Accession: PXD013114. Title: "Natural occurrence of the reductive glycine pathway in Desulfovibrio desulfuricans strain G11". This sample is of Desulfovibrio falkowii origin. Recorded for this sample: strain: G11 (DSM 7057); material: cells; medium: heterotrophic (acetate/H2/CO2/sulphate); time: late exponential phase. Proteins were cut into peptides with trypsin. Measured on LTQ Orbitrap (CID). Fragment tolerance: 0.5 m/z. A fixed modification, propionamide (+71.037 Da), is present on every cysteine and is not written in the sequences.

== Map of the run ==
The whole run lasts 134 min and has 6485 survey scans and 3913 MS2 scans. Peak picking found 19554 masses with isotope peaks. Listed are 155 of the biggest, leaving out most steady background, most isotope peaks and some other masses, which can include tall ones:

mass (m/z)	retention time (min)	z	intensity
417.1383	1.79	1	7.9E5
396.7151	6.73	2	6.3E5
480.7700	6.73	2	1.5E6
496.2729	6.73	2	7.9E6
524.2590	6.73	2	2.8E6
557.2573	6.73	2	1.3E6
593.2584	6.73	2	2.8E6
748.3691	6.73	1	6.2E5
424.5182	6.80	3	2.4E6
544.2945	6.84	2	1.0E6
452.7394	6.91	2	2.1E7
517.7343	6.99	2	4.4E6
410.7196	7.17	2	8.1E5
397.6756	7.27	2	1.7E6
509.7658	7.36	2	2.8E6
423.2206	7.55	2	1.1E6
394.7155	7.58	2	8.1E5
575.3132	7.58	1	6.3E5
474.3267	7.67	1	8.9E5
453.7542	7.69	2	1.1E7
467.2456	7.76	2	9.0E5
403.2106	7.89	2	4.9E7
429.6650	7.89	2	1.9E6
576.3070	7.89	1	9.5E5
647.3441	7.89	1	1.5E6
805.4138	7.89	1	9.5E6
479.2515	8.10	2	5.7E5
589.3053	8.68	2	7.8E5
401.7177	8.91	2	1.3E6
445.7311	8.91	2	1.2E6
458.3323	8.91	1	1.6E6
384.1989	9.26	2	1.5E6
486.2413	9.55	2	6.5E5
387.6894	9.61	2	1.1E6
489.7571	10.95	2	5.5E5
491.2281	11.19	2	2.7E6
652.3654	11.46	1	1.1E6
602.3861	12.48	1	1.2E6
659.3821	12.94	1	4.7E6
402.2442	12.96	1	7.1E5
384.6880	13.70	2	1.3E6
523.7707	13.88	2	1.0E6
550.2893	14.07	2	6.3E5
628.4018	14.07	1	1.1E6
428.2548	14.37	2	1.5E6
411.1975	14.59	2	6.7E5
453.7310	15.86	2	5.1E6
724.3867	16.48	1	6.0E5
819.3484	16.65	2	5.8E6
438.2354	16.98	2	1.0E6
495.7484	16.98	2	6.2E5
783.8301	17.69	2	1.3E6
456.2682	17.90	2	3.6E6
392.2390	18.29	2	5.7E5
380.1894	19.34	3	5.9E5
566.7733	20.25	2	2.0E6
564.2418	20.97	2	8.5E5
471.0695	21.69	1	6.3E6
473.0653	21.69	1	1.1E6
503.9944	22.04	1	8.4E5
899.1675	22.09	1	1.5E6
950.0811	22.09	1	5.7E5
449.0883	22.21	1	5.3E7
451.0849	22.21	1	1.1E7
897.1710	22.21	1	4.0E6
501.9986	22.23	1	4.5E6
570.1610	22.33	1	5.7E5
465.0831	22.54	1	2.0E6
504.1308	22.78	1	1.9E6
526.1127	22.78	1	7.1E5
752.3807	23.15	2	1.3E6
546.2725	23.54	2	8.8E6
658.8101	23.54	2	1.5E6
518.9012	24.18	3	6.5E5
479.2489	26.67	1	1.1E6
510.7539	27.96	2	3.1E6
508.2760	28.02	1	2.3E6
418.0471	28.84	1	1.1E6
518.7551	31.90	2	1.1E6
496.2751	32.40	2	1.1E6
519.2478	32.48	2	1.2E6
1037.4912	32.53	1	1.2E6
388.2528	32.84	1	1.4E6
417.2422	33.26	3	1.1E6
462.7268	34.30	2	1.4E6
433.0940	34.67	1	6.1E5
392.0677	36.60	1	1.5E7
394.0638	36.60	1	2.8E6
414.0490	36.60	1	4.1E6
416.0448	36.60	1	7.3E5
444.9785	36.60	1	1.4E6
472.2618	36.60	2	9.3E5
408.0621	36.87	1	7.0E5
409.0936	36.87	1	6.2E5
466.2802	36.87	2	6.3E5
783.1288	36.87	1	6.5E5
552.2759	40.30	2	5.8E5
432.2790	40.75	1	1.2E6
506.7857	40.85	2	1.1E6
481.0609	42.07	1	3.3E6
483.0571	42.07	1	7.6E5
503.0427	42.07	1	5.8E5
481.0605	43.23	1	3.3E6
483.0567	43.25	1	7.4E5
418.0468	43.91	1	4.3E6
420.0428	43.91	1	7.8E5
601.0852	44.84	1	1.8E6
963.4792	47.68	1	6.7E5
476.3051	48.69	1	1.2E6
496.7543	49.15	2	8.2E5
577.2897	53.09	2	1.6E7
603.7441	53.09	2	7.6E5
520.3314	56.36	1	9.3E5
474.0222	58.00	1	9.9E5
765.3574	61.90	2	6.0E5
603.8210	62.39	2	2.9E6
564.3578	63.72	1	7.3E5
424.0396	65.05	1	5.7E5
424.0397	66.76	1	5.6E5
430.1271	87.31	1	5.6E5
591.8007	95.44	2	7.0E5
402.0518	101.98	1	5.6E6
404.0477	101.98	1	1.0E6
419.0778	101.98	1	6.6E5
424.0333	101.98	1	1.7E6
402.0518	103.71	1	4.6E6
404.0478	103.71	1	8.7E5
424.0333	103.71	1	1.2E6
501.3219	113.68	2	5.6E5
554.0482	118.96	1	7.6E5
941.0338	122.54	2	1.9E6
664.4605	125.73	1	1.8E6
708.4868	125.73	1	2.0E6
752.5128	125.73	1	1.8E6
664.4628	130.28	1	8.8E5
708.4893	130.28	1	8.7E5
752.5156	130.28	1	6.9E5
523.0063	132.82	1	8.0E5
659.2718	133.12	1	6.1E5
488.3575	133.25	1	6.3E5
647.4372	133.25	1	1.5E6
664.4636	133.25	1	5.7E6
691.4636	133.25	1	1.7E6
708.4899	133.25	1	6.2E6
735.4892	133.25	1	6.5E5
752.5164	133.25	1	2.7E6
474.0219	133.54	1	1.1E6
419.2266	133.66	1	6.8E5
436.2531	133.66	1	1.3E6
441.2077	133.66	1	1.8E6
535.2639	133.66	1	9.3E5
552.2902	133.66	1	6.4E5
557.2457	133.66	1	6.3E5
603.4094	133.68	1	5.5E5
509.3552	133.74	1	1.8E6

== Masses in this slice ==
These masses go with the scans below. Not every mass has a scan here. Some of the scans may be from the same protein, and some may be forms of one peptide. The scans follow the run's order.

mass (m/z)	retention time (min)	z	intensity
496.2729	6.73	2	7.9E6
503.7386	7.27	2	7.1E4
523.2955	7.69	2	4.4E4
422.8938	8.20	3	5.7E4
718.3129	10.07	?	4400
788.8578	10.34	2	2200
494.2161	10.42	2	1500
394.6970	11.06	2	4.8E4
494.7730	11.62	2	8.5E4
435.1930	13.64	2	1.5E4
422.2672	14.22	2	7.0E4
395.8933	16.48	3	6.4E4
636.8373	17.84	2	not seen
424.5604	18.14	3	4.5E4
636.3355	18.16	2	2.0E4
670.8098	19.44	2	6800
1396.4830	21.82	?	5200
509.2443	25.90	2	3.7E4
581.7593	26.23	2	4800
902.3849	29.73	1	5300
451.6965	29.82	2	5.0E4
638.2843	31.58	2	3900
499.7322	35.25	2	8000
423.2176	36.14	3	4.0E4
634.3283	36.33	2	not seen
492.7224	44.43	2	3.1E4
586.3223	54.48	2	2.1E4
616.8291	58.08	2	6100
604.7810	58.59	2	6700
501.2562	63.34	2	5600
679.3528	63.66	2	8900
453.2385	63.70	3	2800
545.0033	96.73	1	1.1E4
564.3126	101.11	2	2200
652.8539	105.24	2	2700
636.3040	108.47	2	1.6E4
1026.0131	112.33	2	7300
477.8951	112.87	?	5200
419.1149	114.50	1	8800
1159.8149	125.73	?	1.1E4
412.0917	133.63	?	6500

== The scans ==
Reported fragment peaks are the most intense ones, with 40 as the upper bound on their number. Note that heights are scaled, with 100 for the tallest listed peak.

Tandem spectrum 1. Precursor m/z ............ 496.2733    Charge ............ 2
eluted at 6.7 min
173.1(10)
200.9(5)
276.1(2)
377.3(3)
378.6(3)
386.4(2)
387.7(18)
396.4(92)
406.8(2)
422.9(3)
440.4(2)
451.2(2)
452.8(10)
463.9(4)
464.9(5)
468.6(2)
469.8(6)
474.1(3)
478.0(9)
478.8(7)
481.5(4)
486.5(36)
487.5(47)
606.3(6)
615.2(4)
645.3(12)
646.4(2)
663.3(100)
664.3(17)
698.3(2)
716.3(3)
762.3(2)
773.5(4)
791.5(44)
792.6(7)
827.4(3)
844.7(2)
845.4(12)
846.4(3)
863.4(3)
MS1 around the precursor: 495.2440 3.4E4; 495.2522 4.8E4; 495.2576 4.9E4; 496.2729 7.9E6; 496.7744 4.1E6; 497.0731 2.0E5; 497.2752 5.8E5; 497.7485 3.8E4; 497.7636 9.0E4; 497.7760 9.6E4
Fragment assignments:
y2	276.1
y3	377.3
y5	606.3
y6	663.3
y7	791.5
y7^2	396.4
y8^2	452.8
b2	200.9
b4	386.4
b6	615.2
b7	716.3
b8	845.4
y6-18	645.3
y7-18	773.5
b7-18	698.3
b8-18	827.4
a2	173.1
y7-18^2 or y7-17^2	387.7
parent-18^2	487.5
y6+i	664.3
y7+i	792.6
b8+i	846.4
Rank 1: SLKGTQTEK
How sure: 0.99
Protein: Rubrerythrin family protein (Defa_19030, A0ABQ0E9H8)

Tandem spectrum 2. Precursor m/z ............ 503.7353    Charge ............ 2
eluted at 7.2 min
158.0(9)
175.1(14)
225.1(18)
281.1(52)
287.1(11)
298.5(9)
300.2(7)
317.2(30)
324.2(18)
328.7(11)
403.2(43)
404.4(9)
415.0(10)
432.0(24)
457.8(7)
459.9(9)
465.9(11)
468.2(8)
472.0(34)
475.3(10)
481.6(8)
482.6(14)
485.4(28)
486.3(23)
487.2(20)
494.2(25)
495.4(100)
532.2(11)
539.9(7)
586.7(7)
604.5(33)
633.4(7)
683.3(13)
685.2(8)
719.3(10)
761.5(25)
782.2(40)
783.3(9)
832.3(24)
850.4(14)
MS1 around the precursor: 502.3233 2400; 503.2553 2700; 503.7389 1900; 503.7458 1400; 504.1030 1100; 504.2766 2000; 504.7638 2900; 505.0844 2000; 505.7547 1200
Fragment assignments:
y1	175.1
y3	317.2
y5	475.3
y6	604.5
y7	719.3
y8	850.4
b3	403.2
b4	532.2
b5	633.4
b7	761.5
b8	832.3
y1-17	158.0
y3-17	300.2
Rank 1: RMDETGAAR
How sure: 0.90
Protein: glycine dehydrogenase (aminomethyl-transferring) (gcvPB, A0ABQ0E8X6)

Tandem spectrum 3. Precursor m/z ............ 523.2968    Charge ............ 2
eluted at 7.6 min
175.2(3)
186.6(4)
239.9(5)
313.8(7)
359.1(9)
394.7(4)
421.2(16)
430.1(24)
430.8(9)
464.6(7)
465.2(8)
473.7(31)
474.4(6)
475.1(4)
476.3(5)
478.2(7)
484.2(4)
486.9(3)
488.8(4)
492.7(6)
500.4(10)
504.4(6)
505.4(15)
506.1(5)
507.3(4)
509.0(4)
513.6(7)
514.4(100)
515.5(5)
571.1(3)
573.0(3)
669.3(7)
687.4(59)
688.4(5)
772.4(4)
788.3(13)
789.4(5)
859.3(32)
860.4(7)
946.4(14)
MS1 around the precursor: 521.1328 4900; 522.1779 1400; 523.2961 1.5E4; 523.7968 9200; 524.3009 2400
Fragment assignments:
y4	475.1
y6	687.4
y7	788.3
y7^2	394.7
y8	859.3
y8^2	430.1
y9	946.4
y9^2	473.7
b4	359.1
b6	571.1
y6-18	669.3
y8-18^2	421.2
b3-18	239.9
y9-18^2 or y9-17^2	465.2
parent-18^2	514.4
y6+i	688.4
y7+i	789.4
y8+i	860.4
Rank 1: VSATPDTVKK
How sure: 0.85
Also possible: something unlisted (0.15)
Protein: proton-translocating NAD(P)(+) transhydrogenase (Defa_25090, A0ABQ0EBQ5)

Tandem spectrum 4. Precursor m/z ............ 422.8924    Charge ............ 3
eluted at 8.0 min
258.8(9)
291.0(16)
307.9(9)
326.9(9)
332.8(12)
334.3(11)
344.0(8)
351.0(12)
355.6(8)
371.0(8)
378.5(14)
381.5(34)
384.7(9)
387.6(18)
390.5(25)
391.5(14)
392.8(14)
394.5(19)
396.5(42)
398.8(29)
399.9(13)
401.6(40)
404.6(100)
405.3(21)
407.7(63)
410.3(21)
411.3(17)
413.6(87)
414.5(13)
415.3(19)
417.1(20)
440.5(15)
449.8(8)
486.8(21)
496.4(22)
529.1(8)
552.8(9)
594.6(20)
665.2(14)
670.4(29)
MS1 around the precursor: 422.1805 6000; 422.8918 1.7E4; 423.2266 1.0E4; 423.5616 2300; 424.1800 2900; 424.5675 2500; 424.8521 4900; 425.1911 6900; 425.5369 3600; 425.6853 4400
Fragment assignments:
y7^2	396.5
b7^2	381.5
y9^2 or b9^2	496.4
parent-18^3	417.1
Rank 1: M(ox)KSLKGTQTEK
How sure: 0.80
Also possible: something unlisted (0.20)
Protein: Rubrerythrin family protein (Defa_19030, A0ABQ0E9H8), if the peptide is right

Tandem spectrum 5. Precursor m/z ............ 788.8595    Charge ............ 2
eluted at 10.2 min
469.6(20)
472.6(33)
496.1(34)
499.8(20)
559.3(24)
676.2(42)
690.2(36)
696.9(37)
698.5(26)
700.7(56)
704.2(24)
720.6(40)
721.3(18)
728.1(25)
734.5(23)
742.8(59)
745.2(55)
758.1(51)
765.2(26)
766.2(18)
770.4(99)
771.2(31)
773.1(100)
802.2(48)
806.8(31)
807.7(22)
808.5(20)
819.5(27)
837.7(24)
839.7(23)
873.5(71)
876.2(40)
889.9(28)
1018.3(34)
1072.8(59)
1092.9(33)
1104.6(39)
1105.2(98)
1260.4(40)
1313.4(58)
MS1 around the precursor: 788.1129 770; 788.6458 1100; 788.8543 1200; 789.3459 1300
Fragment assignments:
y5	559.3
y7	758.1
y12	1260.4
b7	704.2
b10	1018.3
b11	1105.2
Rank 1: ACASTAQDAQSPEAR
How sure: 0.90
Protein: Leucine--tRNA ligase (leuS, A0ABQ0E643)

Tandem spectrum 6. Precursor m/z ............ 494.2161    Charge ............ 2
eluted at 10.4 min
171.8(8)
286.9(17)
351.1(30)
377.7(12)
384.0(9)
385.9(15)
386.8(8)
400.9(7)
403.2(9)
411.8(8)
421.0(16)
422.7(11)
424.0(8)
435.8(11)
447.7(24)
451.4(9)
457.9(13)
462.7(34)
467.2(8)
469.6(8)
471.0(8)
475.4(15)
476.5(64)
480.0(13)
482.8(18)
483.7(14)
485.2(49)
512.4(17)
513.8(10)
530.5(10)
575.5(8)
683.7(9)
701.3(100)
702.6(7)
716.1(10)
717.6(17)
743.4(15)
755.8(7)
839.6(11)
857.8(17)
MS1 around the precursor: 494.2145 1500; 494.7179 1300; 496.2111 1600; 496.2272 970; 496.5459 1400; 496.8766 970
Fragment assignments:
y3	385.9
y6	701.3
y6^2	351.1
b3	171.8
b4	286.9
b5	384.0
b6	471.0
b8	716.1
parent-18^2	485.2
Rank 1: GGGDPSMNPR
How sure: 0.95
Protein: Probable transcriptional regulatory protein Defa_21470 (Defa_21470, A0ABQ0EA30)

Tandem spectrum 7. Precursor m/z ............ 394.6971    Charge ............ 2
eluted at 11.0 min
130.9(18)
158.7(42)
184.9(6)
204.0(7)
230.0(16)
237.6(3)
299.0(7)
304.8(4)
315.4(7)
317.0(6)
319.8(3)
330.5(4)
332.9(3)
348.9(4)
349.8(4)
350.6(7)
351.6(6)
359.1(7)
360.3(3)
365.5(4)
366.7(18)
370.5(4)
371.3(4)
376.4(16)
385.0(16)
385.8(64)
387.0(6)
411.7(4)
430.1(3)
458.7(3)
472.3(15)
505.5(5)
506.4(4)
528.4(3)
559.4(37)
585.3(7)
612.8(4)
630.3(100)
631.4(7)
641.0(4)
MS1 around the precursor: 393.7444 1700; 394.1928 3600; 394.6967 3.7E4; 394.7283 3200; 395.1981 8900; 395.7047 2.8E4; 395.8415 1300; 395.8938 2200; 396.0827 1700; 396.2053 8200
Fragment assignments: none made
Rank 1: no reliable match

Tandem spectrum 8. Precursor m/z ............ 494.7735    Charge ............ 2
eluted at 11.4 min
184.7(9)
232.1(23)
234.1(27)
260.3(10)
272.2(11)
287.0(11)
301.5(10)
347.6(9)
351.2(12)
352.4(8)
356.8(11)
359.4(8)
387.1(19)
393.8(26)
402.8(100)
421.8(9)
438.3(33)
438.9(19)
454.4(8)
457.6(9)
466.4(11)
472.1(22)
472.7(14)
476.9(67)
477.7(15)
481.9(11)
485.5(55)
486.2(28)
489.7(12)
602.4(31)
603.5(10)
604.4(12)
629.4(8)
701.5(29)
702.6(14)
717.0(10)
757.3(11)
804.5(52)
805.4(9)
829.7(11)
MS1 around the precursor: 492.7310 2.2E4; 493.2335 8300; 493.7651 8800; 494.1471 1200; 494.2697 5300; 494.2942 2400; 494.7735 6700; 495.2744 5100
Fragment assignments:
y2	232.1
y5	602.4
y7	804.5
y7^2	402.8
y8^2	438.3
b3	272.2
b4	387.1
b7	757.3
parent-18^2	485.5
y5+i	603.5
y7+i	805.4
Rank 1: LASDIKEGR
How sure: 0.99
Protein: Rubrerythrin family protein (Defa_19030, A0ABQ0E9H8)

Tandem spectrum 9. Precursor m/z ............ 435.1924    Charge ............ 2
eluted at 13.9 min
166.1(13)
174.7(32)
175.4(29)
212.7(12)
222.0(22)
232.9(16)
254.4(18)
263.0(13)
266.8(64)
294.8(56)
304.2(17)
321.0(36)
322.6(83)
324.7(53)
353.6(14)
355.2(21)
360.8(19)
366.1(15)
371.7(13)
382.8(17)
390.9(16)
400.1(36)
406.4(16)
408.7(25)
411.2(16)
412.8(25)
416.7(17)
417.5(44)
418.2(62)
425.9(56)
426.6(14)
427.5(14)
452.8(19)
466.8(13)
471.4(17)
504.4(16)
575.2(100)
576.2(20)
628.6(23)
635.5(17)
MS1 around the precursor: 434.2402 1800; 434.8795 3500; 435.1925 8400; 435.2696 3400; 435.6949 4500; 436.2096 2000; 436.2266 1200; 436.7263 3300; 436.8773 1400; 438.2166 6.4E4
Fragment assignments:
y2	304.2
y4	504.4
y5	575.2
b3	366.1
parent-18^2	425.9
y5+i	576.2
Rank 1: MYAEAER
How sure: 0.90
Protein: [DsrC]-trisulfide reductase DsrK (dsrK, A0ABQ0EAX2)

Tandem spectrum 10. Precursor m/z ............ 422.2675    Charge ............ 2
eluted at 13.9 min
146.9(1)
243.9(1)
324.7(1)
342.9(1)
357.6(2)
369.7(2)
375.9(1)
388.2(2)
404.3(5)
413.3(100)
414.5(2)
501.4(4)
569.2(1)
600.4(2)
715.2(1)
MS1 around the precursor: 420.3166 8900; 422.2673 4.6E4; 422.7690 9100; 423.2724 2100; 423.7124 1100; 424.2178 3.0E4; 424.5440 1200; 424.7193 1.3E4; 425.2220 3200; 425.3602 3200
Fragment assignments:
y3	388.2
y4	501.4
y6^2	357.6
b5	569.2
parent-18^2	413.3
Rank 1: ENVIIKK
How sure: 0.99
Protein: Peptidyl-prolyl cis-trans isomerase (Defa_17950, A0ABQ0E9F6)

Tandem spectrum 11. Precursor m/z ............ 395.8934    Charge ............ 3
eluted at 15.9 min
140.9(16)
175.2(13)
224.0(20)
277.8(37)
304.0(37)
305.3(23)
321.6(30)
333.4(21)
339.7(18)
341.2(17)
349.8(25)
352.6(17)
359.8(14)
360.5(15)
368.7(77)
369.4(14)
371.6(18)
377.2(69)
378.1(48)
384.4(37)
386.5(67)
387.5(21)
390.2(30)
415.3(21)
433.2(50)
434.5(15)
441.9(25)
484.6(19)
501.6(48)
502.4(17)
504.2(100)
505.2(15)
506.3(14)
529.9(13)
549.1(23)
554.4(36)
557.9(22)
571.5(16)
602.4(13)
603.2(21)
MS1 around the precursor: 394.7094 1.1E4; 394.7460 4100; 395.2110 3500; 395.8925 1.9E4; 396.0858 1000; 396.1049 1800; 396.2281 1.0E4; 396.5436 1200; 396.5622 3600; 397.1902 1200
Fragment assignments:
y1	175.2
y2	304.0
y3	433.2
y4	504.2
y8^2	501.6
y9^2	557.9
b3	341.2
b5	554.4
b5^2	277.8
b7^2	377.2
b8^2	441.9
parent-18^3	390.2
y4+i	505.2
Rank 1: ALRVNKAEER
How sure: 0.99
Protein: RNA-binding protein (Defa_02640, A0ABQ0E518)

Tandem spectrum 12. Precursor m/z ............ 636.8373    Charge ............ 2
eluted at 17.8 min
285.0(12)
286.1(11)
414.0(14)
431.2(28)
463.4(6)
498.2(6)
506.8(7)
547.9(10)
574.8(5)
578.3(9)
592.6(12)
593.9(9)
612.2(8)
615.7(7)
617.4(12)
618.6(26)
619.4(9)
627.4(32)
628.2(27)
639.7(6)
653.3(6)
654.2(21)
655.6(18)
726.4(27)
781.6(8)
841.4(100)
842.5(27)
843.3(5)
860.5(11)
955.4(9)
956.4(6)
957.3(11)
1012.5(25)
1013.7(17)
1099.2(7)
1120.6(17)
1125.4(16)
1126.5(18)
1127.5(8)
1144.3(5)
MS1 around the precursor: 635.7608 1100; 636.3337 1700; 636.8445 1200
Fragment assignments:
y4	431.2
y6	617.4
y8	860.5
b6	655.6
b7	726.4
b8	841.4
b9	955.4
b10	1012.5
b10^2	506.8
b11	1125.4
a5	498.2
parent-18^2	627.4
b8+i	842.5
b9+i	956.4
b10+i	1013.7
Rank 1: AAIRNEADNGLK selected as M+1
How sure: 0.99
Protein: Peptidyl-prolyl cis-trans isomerase (Defa_17950, A0ABQ0E9F6)

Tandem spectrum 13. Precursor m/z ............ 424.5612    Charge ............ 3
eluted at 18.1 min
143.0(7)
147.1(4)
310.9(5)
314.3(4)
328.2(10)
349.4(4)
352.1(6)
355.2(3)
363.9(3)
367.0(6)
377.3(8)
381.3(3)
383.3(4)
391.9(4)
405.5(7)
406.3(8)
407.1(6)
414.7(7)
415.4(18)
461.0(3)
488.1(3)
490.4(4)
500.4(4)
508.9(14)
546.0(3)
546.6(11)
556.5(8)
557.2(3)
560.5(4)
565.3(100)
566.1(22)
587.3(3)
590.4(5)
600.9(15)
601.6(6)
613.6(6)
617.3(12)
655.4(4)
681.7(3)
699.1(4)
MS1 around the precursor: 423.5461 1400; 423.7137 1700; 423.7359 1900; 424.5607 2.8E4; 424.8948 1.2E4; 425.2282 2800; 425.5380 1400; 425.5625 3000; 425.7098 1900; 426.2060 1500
Fragment assignments:
y1	147.1
y6	617.3
y9^2	508.9
y10^2	565.3
y11^2	600.9
b2	143.0
b6	655.4
b6^2	328.2
b7^2	363.9
y10-18^2	556.5
Rank 1: AAIRNEADNGLK
How sure: 0.99
Protein: Peptidyl-prolyl cis-trans isomerase (Defa_17950, A0ABQ0E9F6)

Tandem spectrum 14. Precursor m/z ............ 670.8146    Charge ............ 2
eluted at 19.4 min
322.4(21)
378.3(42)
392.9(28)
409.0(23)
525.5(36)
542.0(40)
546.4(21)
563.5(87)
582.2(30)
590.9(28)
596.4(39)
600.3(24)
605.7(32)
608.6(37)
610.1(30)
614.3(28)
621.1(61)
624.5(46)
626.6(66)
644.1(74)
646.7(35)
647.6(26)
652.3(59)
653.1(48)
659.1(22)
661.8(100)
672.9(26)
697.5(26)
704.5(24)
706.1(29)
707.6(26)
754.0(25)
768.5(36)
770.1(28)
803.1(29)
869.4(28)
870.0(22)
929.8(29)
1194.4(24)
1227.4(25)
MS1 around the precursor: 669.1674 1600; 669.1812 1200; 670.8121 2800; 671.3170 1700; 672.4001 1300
Fragment assignments:
y3	378.3
y5	610.1
y6	697.5
y7	768.5
y8	869.4
y11	1227.4
y11^2	614.3
b6	644.1
b11	1194.4
parent-18^2	661.8
Rank 1: ITEQTASTMGCK
How sure: 0.99
Protein: GAF domain-containing protein (Defa_25650, A0ABQ0EBF9)

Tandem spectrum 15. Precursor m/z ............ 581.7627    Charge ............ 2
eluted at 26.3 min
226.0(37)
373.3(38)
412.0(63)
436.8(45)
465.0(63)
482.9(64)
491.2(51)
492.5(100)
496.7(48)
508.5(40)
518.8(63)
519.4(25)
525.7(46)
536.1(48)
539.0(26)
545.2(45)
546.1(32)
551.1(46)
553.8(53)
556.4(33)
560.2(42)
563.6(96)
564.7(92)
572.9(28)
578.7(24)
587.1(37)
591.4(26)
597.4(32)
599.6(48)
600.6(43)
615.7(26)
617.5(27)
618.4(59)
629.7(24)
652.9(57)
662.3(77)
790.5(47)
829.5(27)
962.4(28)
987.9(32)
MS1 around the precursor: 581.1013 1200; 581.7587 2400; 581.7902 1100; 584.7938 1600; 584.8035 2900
Fragment assignments:
y4	492.5
y5	591.4
y6	662.3
y8	790.5
y10	962.4
b4	373.3
a10	829.5
parent-18^2	572.9
Rank 1: EAGDGAAVDAMR
How sure: 0.99
Protein: Fructose-1,6-bisphosphatase (glpX, A0ABQ0E9F0)

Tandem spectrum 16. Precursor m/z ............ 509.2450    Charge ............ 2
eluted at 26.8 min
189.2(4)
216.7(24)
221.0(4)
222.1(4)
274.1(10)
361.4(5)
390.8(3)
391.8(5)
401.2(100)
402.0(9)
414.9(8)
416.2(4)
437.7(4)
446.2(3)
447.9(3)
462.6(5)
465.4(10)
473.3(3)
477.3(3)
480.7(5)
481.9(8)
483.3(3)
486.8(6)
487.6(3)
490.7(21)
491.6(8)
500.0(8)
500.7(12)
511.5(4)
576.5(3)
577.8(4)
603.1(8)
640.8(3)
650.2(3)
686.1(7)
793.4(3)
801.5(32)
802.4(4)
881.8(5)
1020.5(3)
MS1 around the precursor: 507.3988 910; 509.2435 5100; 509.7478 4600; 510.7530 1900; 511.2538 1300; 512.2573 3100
Fragment assignments:
y2	274.1
y7	801.5
b2	216.7
a2	189.2
b4 or y7^2	401.2
y7+i	802.4
Rank 1: SEPSDLDVR
How sure: 0.80
Also possible: something unlisted (0.20)
Protein: DUF4198 domain-containing protein (Defa_18870, A0ABQ0E9L1), if the peptide is right

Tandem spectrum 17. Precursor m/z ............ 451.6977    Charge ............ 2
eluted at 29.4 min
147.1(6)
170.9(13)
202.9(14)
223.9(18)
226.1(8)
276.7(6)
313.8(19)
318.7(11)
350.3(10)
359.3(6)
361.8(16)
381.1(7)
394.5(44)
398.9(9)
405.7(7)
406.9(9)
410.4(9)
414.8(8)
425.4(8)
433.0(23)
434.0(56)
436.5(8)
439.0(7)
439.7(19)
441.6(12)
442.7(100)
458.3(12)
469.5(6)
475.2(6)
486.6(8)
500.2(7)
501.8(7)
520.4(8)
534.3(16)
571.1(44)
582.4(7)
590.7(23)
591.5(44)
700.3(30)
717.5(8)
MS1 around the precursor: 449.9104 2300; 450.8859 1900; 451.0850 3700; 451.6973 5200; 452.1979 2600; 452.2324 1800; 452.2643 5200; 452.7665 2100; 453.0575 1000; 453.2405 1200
Fragment assignments:
y1	147.1
y4	571.1
y5	700.3
y6^2	394.5
b2	202.9
b3-18	313.8
parent-18^2	442.7
Rank 1: DSEYNFK
How sure: 0.90
Protein: Uncharacterized protein (Defa_18880, A0ABQ0E9G7)

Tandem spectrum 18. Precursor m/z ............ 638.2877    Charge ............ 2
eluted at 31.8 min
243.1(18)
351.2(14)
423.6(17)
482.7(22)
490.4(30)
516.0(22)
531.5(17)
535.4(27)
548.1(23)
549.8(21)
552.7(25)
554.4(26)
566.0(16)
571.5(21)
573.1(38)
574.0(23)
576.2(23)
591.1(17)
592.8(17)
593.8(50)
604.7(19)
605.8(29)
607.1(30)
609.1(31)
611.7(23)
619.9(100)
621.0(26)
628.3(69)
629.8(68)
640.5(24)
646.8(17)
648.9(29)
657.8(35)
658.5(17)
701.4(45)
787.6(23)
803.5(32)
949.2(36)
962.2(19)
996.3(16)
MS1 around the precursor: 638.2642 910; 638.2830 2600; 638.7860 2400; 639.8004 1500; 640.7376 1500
Fragment assignments:
y6	787.6
y8^2	516.0
y9^2	573.1
b5	576.2
Rank 1: MNKDSEYNFK
How sure: 0.98
Protein: Uncharacterized protein (Defa_18880, A0ABQ0E9G7)

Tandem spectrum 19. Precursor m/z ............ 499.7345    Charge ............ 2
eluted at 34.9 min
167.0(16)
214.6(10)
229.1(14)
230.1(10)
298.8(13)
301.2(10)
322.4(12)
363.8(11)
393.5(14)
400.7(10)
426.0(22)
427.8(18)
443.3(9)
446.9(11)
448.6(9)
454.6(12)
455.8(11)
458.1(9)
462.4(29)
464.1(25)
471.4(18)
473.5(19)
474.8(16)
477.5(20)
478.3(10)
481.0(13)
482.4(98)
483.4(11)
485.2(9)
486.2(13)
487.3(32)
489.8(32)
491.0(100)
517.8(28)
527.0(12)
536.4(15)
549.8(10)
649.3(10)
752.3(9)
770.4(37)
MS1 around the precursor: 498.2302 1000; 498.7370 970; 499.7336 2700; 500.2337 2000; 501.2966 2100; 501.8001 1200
Fragment assignments:
y6	770.4
b2	229.1
parent-18^2	491.0
Rank 1: NNYELMSK
How sure: 0.85
Also possible: something unlisted (0.15)
Protein: GAF domain-containing protein (Defa_25650, A0ABQ0EBF9)

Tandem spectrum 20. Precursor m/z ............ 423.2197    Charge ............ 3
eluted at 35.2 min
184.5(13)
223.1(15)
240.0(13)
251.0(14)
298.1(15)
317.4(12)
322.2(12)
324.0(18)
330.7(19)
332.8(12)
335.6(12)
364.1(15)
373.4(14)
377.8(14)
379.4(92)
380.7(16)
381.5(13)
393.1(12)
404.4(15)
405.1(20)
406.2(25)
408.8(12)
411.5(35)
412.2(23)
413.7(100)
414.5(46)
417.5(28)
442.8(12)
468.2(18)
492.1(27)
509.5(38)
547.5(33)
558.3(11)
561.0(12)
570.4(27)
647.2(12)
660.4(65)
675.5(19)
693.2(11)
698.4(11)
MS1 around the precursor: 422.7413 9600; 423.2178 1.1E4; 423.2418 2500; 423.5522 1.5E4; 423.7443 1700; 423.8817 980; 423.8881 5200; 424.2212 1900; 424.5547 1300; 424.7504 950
Fragment assignments:
y5	647.2
y5^2	324.0
y9^2	509.5
b2	251.0
b3	322.2
b5	492.1
a2	223.1
Rank 1: HIAVAEAYHEK
How sure: 0.90
Protein: Rubrerythrin family protein (Defa_19030, A0ABQ0E9H8)

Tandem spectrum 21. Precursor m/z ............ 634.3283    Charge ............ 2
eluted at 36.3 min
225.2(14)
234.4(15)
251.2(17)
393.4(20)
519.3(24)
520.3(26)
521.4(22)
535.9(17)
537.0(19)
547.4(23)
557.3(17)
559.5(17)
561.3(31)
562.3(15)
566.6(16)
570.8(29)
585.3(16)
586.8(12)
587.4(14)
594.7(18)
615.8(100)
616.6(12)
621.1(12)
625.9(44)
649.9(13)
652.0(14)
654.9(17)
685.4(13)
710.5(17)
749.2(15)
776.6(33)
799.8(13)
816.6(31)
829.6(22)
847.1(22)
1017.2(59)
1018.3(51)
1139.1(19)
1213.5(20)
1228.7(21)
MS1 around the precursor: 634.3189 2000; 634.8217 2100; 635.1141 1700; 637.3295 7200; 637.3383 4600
Fragment assignments:
y6	776.6
y7	847.1
y9	1017.2
b2	251.2
b6	621.1
b10^2	561.3
Rank 1: HIAVAEAYHEK
How sure: 0.85
Also possible: something unlisted (0.15)
Protein: Rubrerythrin family protein (Defa_19030, A0ABQ0E9H8)

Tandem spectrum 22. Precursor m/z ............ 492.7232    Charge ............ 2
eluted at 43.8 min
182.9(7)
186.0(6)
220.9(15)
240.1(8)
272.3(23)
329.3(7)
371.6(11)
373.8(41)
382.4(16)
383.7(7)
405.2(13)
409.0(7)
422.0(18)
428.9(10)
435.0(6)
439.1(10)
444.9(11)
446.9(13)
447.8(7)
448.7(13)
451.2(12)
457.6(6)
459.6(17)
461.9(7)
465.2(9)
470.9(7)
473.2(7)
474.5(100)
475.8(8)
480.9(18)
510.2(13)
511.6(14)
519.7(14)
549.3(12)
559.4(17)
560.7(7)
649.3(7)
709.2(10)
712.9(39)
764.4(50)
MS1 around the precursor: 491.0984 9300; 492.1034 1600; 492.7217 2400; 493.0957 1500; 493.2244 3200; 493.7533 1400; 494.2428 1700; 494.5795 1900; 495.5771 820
Fragment assignments:
y2	272.3
y6	764.4
b2	220.9
y6-18^2	373.8
Rank 1: GYYDDVPR
How sure: 0.80
Also possible: something unlisted (0.20)
Protein: Peptidyl-prolyl cis-trans isomerase (Defa_17950, A0ABQ0E9F6), if the peptide is right

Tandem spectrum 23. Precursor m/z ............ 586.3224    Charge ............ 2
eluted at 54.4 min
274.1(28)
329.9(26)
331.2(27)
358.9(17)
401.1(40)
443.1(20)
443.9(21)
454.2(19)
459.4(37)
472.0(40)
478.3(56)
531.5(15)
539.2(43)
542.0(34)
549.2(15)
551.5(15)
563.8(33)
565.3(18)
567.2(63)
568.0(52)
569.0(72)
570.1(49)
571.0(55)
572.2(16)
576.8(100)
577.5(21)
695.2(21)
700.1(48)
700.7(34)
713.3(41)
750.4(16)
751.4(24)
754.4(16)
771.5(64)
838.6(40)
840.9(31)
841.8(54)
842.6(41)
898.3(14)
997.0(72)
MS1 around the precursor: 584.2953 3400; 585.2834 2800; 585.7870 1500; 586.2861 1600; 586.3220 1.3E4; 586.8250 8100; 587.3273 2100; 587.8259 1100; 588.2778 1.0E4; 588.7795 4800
Fragment assignments:
y2	274.1
y3	331.2
y4	459.4
y6	700.7
y7	771.5
y9^2	478.3
b3	329.9
b4	401.1
b5	472.0
b7	713.3
b9	898.3
y7-17	754.4
b5-18	454.2
parent-18^2	577.5
Rank 1: TDIAALQQGVR
How sure: 0.99
Protein: Flagellin (Defa_28210, A0ABQ0EBZ6)

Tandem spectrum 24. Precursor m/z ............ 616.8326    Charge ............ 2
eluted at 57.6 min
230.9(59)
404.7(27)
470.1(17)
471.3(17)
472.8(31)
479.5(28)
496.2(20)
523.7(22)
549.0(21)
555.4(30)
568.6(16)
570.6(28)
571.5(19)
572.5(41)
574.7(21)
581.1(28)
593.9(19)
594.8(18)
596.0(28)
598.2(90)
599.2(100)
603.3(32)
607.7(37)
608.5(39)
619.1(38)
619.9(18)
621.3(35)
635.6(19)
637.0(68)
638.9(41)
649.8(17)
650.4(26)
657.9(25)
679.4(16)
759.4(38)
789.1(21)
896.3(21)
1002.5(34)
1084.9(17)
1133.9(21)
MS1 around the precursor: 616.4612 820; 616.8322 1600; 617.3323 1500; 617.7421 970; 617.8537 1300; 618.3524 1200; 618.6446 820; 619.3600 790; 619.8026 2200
Fragment assignments: none made
Rank 1: none found

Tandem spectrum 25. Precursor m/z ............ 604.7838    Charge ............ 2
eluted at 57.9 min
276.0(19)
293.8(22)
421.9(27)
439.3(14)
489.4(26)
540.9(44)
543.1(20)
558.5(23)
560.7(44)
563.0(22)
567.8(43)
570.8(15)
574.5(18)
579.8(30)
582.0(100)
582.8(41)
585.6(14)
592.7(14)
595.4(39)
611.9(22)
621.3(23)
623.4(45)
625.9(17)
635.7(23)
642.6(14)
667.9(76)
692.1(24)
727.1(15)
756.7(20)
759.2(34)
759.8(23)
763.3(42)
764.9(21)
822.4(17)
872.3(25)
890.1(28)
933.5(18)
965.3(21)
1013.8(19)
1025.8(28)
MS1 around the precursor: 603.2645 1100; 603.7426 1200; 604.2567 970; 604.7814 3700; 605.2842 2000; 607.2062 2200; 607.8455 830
Fragment assignments:
y7	759.2
y9^2	540.9
b3	276.0
b5	563.0
b6	692.1
b9	965.3
parent-18^2	595.4
Rank 1: GAFCIESDAPK
How sure: 0.99
Protein: glycine dehydrogenase (aminomethyl-transferring) (gcvPB, A0ABQ0E8X6)

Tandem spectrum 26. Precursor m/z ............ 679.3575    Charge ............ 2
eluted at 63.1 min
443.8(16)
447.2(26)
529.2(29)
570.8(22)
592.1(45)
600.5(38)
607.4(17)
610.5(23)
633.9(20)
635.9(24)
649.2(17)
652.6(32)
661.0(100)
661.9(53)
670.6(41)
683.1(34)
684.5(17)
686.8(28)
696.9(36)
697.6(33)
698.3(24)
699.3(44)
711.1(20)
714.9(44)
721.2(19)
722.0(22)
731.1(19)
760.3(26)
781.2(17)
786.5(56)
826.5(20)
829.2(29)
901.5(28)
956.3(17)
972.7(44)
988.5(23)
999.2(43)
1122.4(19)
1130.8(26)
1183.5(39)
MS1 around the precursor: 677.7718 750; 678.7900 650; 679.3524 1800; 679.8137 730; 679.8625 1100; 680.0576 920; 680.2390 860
Fragment assignments:
y5	529.2
y6	600.5
y8	786.5
y9	901.5
y10	972.7
y12	1130.8
b9	829.2
b13	1183.5
parent-18^2	670.6
Rank 1: INSAADDAAGLAIR
How sure: 0.99
Protein: Flagellin (Defa_28210, A0ABQ0EBZ6)

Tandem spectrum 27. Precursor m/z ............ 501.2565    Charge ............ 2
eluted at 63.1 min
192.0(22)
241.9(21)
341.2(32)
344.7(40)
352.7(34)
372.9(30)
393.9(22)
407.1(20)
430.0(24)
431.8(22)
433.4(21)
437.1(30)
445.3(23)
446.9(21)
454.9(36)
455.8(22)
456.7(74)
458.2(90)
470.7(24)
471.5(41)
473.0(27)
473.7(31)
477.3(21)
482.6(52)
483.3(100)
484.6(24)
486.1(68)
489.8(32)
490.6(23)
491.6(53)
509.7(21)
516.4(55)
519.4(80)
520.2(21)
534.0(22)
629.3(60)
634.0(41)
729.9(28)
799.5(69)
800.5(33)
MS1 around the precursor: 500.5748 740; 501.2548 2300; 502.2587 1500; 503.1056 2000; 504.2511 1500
Fragment assignments:
y4	516.4
y5	629.3
y7	799.5
b4	372.9
b5	486.1
b3-18	241.9
y7+i	800.5
Rank 1: AMGLLDEPR
How sure: 0.95
Protein: [DsrC]-trisulfide reductase DsrK (dsrK, A0ABQ0EAX2)

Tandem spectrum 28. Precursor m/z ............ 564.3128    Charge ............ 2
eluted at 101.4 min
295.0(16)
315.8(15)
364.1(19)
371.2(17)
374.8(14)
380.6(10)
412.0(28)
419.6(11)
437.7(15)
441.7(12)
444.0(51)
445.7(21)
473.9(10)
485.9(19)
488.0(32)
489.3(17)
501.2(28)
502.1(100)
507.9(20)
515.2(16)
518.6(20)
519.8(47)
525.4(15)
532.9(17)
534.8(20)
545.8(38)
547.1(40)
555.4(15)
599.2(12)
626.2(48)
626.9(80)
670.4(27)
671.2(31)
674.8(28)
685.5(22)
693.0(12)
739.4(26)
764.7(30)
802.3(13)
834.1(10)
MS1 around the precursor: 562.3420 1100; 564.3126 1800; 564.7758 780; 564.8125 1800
Fragment assignments:
y6	626.2
y7	739.4
b5	502.1
b6	599.2
b7	670.4
b4-18	371.2
parent-18^2	555.4
Rank 1: AADMLPAGLLR
How sure: 0.90
Protein: glycine dehydrogenase (aminomethyl-transferring) (gcvPB, A0ABQ0E8X6)

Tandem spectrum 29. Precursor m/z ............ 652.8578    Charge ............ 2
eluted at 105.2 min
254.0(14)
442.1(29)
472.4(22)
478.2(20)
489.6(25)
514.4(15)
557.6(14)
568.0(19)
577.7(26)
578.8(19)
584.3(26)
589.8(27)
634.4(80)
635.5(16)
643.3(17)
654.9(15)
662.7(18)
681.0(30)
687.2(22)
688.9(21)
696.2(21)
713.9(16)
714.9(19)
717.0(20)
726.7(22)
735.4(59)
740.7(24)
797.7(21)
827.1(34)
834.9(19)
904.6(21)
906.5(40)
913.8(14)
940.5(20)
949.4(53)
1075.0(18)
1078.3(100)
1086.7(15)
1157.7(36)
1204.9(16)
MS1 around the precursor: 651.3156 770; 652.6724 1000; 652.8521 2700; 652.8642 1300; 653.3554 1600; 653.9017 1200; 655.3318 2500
Fragment assignments:
y4	478.2
y6	735.4
y8	949.4
y9	1078.3
b7	827.1
b8	940.5
Rank 1: IIEDVQEIFAK
How sure: 0.99
Protein: proton-translocating NAD(P)(+) transhydrogenase (Defa_25090, A0ABQ0EBQ5)

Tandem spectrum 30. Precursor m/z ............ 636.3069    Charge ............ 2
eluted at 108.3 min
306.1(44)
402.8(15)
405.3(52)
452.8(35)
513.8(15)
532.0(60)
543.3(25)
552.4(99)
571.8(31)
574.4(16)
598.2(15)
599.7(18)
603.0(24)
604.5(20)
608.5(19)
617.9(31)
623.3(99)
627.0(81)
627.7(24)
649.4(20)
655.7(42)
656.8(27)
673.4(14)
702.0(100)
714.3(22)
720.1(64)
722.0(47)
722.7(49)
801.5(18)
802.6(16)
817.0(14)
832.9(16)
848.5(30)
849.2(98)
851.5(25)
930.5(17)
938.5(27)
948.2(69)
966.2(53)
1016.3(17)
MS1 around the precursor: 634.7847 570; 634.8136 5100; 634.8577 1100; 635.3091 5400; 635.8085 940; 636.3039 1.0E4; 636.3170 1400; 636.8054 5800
Fragment assignments:
y3	405.3
y4	552.4
y5	623.3
y7	851.5
y8	938.5
y9^2	543.3
y10^2	571.8
b6	649.4
y2 or a3	306.1
parent-18^2	627.0
Rank 1: EGFSEVAFVMR
How sure: 0.99
Protein: Rubrerythrin family protein (Defa_19030, A0ABQ0E9H8)

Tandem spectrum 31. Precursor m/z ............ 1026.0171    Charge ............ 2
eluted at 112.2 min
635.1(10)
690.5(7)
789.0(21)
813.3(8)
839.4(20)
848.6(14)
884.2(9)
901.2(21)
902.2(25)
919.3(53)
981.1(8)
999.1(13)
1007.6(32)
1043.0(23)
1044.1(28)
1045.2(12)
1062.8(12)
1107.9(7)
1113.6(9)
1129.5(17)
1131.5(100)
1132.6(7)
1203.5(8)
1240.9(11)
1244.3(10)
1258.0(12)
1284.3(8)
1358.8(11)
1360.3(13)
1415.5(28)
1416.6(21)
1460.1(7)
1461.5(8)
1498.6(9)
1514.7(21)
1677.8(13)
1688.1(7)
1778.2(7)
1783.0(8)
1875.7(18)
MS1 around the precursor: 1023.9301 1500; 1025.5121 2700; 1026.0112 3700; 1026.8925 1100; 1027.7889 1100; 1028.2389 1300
Fragment assignments:
y6	690.5
y10	1131.5
y11	1244.3
y13	1415.5
y14	1514.7
y15	1677.8
y15^2	839.4
b6	635.1
b9	919.3
b14	1461.5
b18	1875.7
y18-18^2	981.1
b9-18	901.2
b9-17	902.2
y10+i	1132.6
y13+i	1416.6
Rank 1: ATSIYVGNLPWSATEDAVR selected as M+1
How sure: 0.99
Protein: RNA-binding protein (Defa_02640, A0ABQ0E518)

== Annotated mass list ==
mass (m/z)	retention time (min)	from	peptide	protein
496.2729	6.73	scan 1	SLKGTQTEK	Rubrerythrin family protein (A0ABQ0E9H8)
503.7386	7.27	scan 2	RMDETGAAR	gcvPB
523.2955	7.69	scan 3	VSATPDTVKK	proton-translocating NAD(P)(+) transhydrogenase (A0ABQ0EBQ5)
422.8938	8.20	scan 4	M(ox)KSLKGTQTEK (uncertain)	Rubrerythrin family protein (A0ABQ0E9H8), if the peptide is right
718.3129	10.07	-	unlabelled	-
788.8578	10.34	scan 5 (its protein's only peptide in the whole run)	ACASTAQDAQSPEAR	leuS (rests on one peptide)
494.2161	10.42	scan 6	GGGDPSMNPR	Probable transcriptional regulatory protein Defa_21470 (A0ABQ0EA30)
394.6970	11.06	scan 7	unlabelled	-
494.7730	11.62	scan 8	LASDIKEGR	Rubrerythrin family protein (A0ABQ0E9H8)
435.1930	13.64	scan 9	MYAEAER	dsrK
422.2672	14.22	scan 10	ENVIIKK	Peptidyl-prolyl cis-trans isomerase (A0ABQ0E9F6)
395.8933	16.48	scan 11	ALRVNKAEER	RNA-binding protein (A0ABQ0E518)
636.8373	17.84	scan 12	AAIRNEADNGLK selected as M+1	Peptidyl-prolyl cis-trans isomerase (A0ABQ0E9F6)
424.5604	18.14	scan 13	AAIRNEADNGLK	Peptidyl-prolyl cis-trans isomerase (A0ABQ0E9F6)
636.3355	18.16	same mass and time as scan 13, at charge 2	AAIRNEADNGLK	Peptidyl-prolyl cis-trans isomerase (A0ABQ0E9F6)
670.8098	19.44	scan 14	ITEQTASTMGCK	GAF domain-containing protein (A0ABQ0EBF9)
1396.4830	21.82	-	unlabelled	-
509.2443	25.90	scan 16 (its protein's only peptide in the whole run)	SEPSDLDVR (uncertain)	DUF4198 domain-containing protein (A0ABQ0E9L1), if the peptide is right (rests on one peptide)
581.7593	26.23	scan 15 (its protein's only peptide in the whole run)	EAGDGAAVDAMR	glpX (rests on one peptide)
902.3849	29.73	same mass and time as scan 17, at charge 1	DSEYNFK	Uncharacterized protein (A0ABQ0E9G7)
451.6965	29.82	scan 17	DSEYNFK	Uncharacterized protein (A0ABQ0E9G7)
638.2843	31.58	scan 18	MNKDSEYNFK	Uncharacterized protein (A0ABQ0E9G7)
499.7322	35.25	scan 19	NNYELMSK	GAF domain-containing protein (A0ABQ0EBF9)
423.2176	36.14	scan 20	HIAVAEAYHEK	Rubrerythrin family protein (A0ABQ0E9H8)
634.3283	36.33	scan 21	HIAVAEAYHEK	Rubrerythrin family protein (A0ABQ0E9H8)
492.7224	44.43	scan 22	GYYDDVPR (uncertain)	Peptidyl-prolyl cis-trans isomerase (A0ABQ0E9F6), if the peptide is right
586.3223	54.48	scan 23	TDIAALQQGVR	Flagellin (A0ABQ0EBZ6)
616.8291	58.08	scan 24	unlabelled	-
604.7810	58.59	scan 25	GAFCIESDAPK	gcvPB
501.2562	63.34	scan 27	AMGLLDEPR	dsrK
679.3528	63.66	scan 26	INSAADDAAGLAIR	Flagellin (A0ABQ0EBZ6)
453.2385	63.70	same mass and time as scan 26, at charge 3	INSAADDAAGLAIR	Flagellin (A0ABQ0EBZ6)
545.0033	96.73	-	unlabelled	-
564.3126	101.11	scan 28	AADMLPAGLLR	gcvPB
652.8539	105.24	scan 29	IIEDVQEIFAK	proton-translocating NAD(P)(+) transhydrogenase (A0ABQ0EBQ5)
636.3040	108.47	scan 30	EGFSEVAFVMR	Rubrerythrin family protein (A0ABQ0E9H8)
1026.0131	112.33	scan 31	ATSIYVGNLPWSATEDAVR selected as M+1	RNA-binding protein (A0ABQ0E518)
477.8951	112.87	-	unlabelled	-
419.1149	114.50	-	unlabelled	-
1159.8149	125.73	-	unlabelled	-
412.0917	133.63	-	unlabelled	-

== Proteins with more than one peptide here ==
- Scans 1, 8, 20, 21 and 30: 4 peptides of Rubrerythrin family protein (Defa_19030, A0ABQ0E9H8). These scans cover residues 3-11, 112-133 and 138-146 of its 191 residues. Scan 4 may belong here too.
- Scans 2, 25 and 28: 3 peptides of glycine dehydrogenase (aminomethyl-transferring) (gcvPB, A0ABQ0E8X6). These scans cover residues 13-34 and 465-473 of its 482 residues.
- Scans 3 and 29: 2 peptides of proton-translocating NAD(P)(+) transhydrogenase (Defa_25090, A0ABQ0EBQ5). These scans cover residues 21-30 and 62-72 of its 390 residues.
- Scans 9 and 27: 2 peptides of [DsrC]-trisulfide reductase DsrK (dsrK, A0ABQ0EAX2). These scans cover residues 309-315 and 407-415 of its 547 residues.
- Scans 10, 12 and 13: 2 peptides of Peptidyl-prolyl cis-trans isomerase (Defa_17950, A0ABQ0E9F6). These scans cover residues 101-112 and 188-194 of its 199 residues. Scan 22 may belong here too.
- Scans 11 and 31: 2 peptides of RNA-binding protein (Defa_02640, A0ABQ0E518). These scans cover residues 2-20 and 72-81 of its 88 residues.
- Scans 14 and 19: 2 peptides of GAF domain-containing protein (Defa_25650, A0ABQ0EBF9). These scans cover residues 29-40 and 169-176 of its 184 residues.
- Scans 17 and 18: 2 peptides of Uncharacterized protein (Defa_18880, A0ABQ0E9G7). These scans cover residues 69-78 of its 105 residues.
- Scans 23 and 26: 2 peptides of Flagellin (Defa_28210, A0ABQ0EBZ6). These scans cover residues 36-49 and 54-64 of its 295 residues.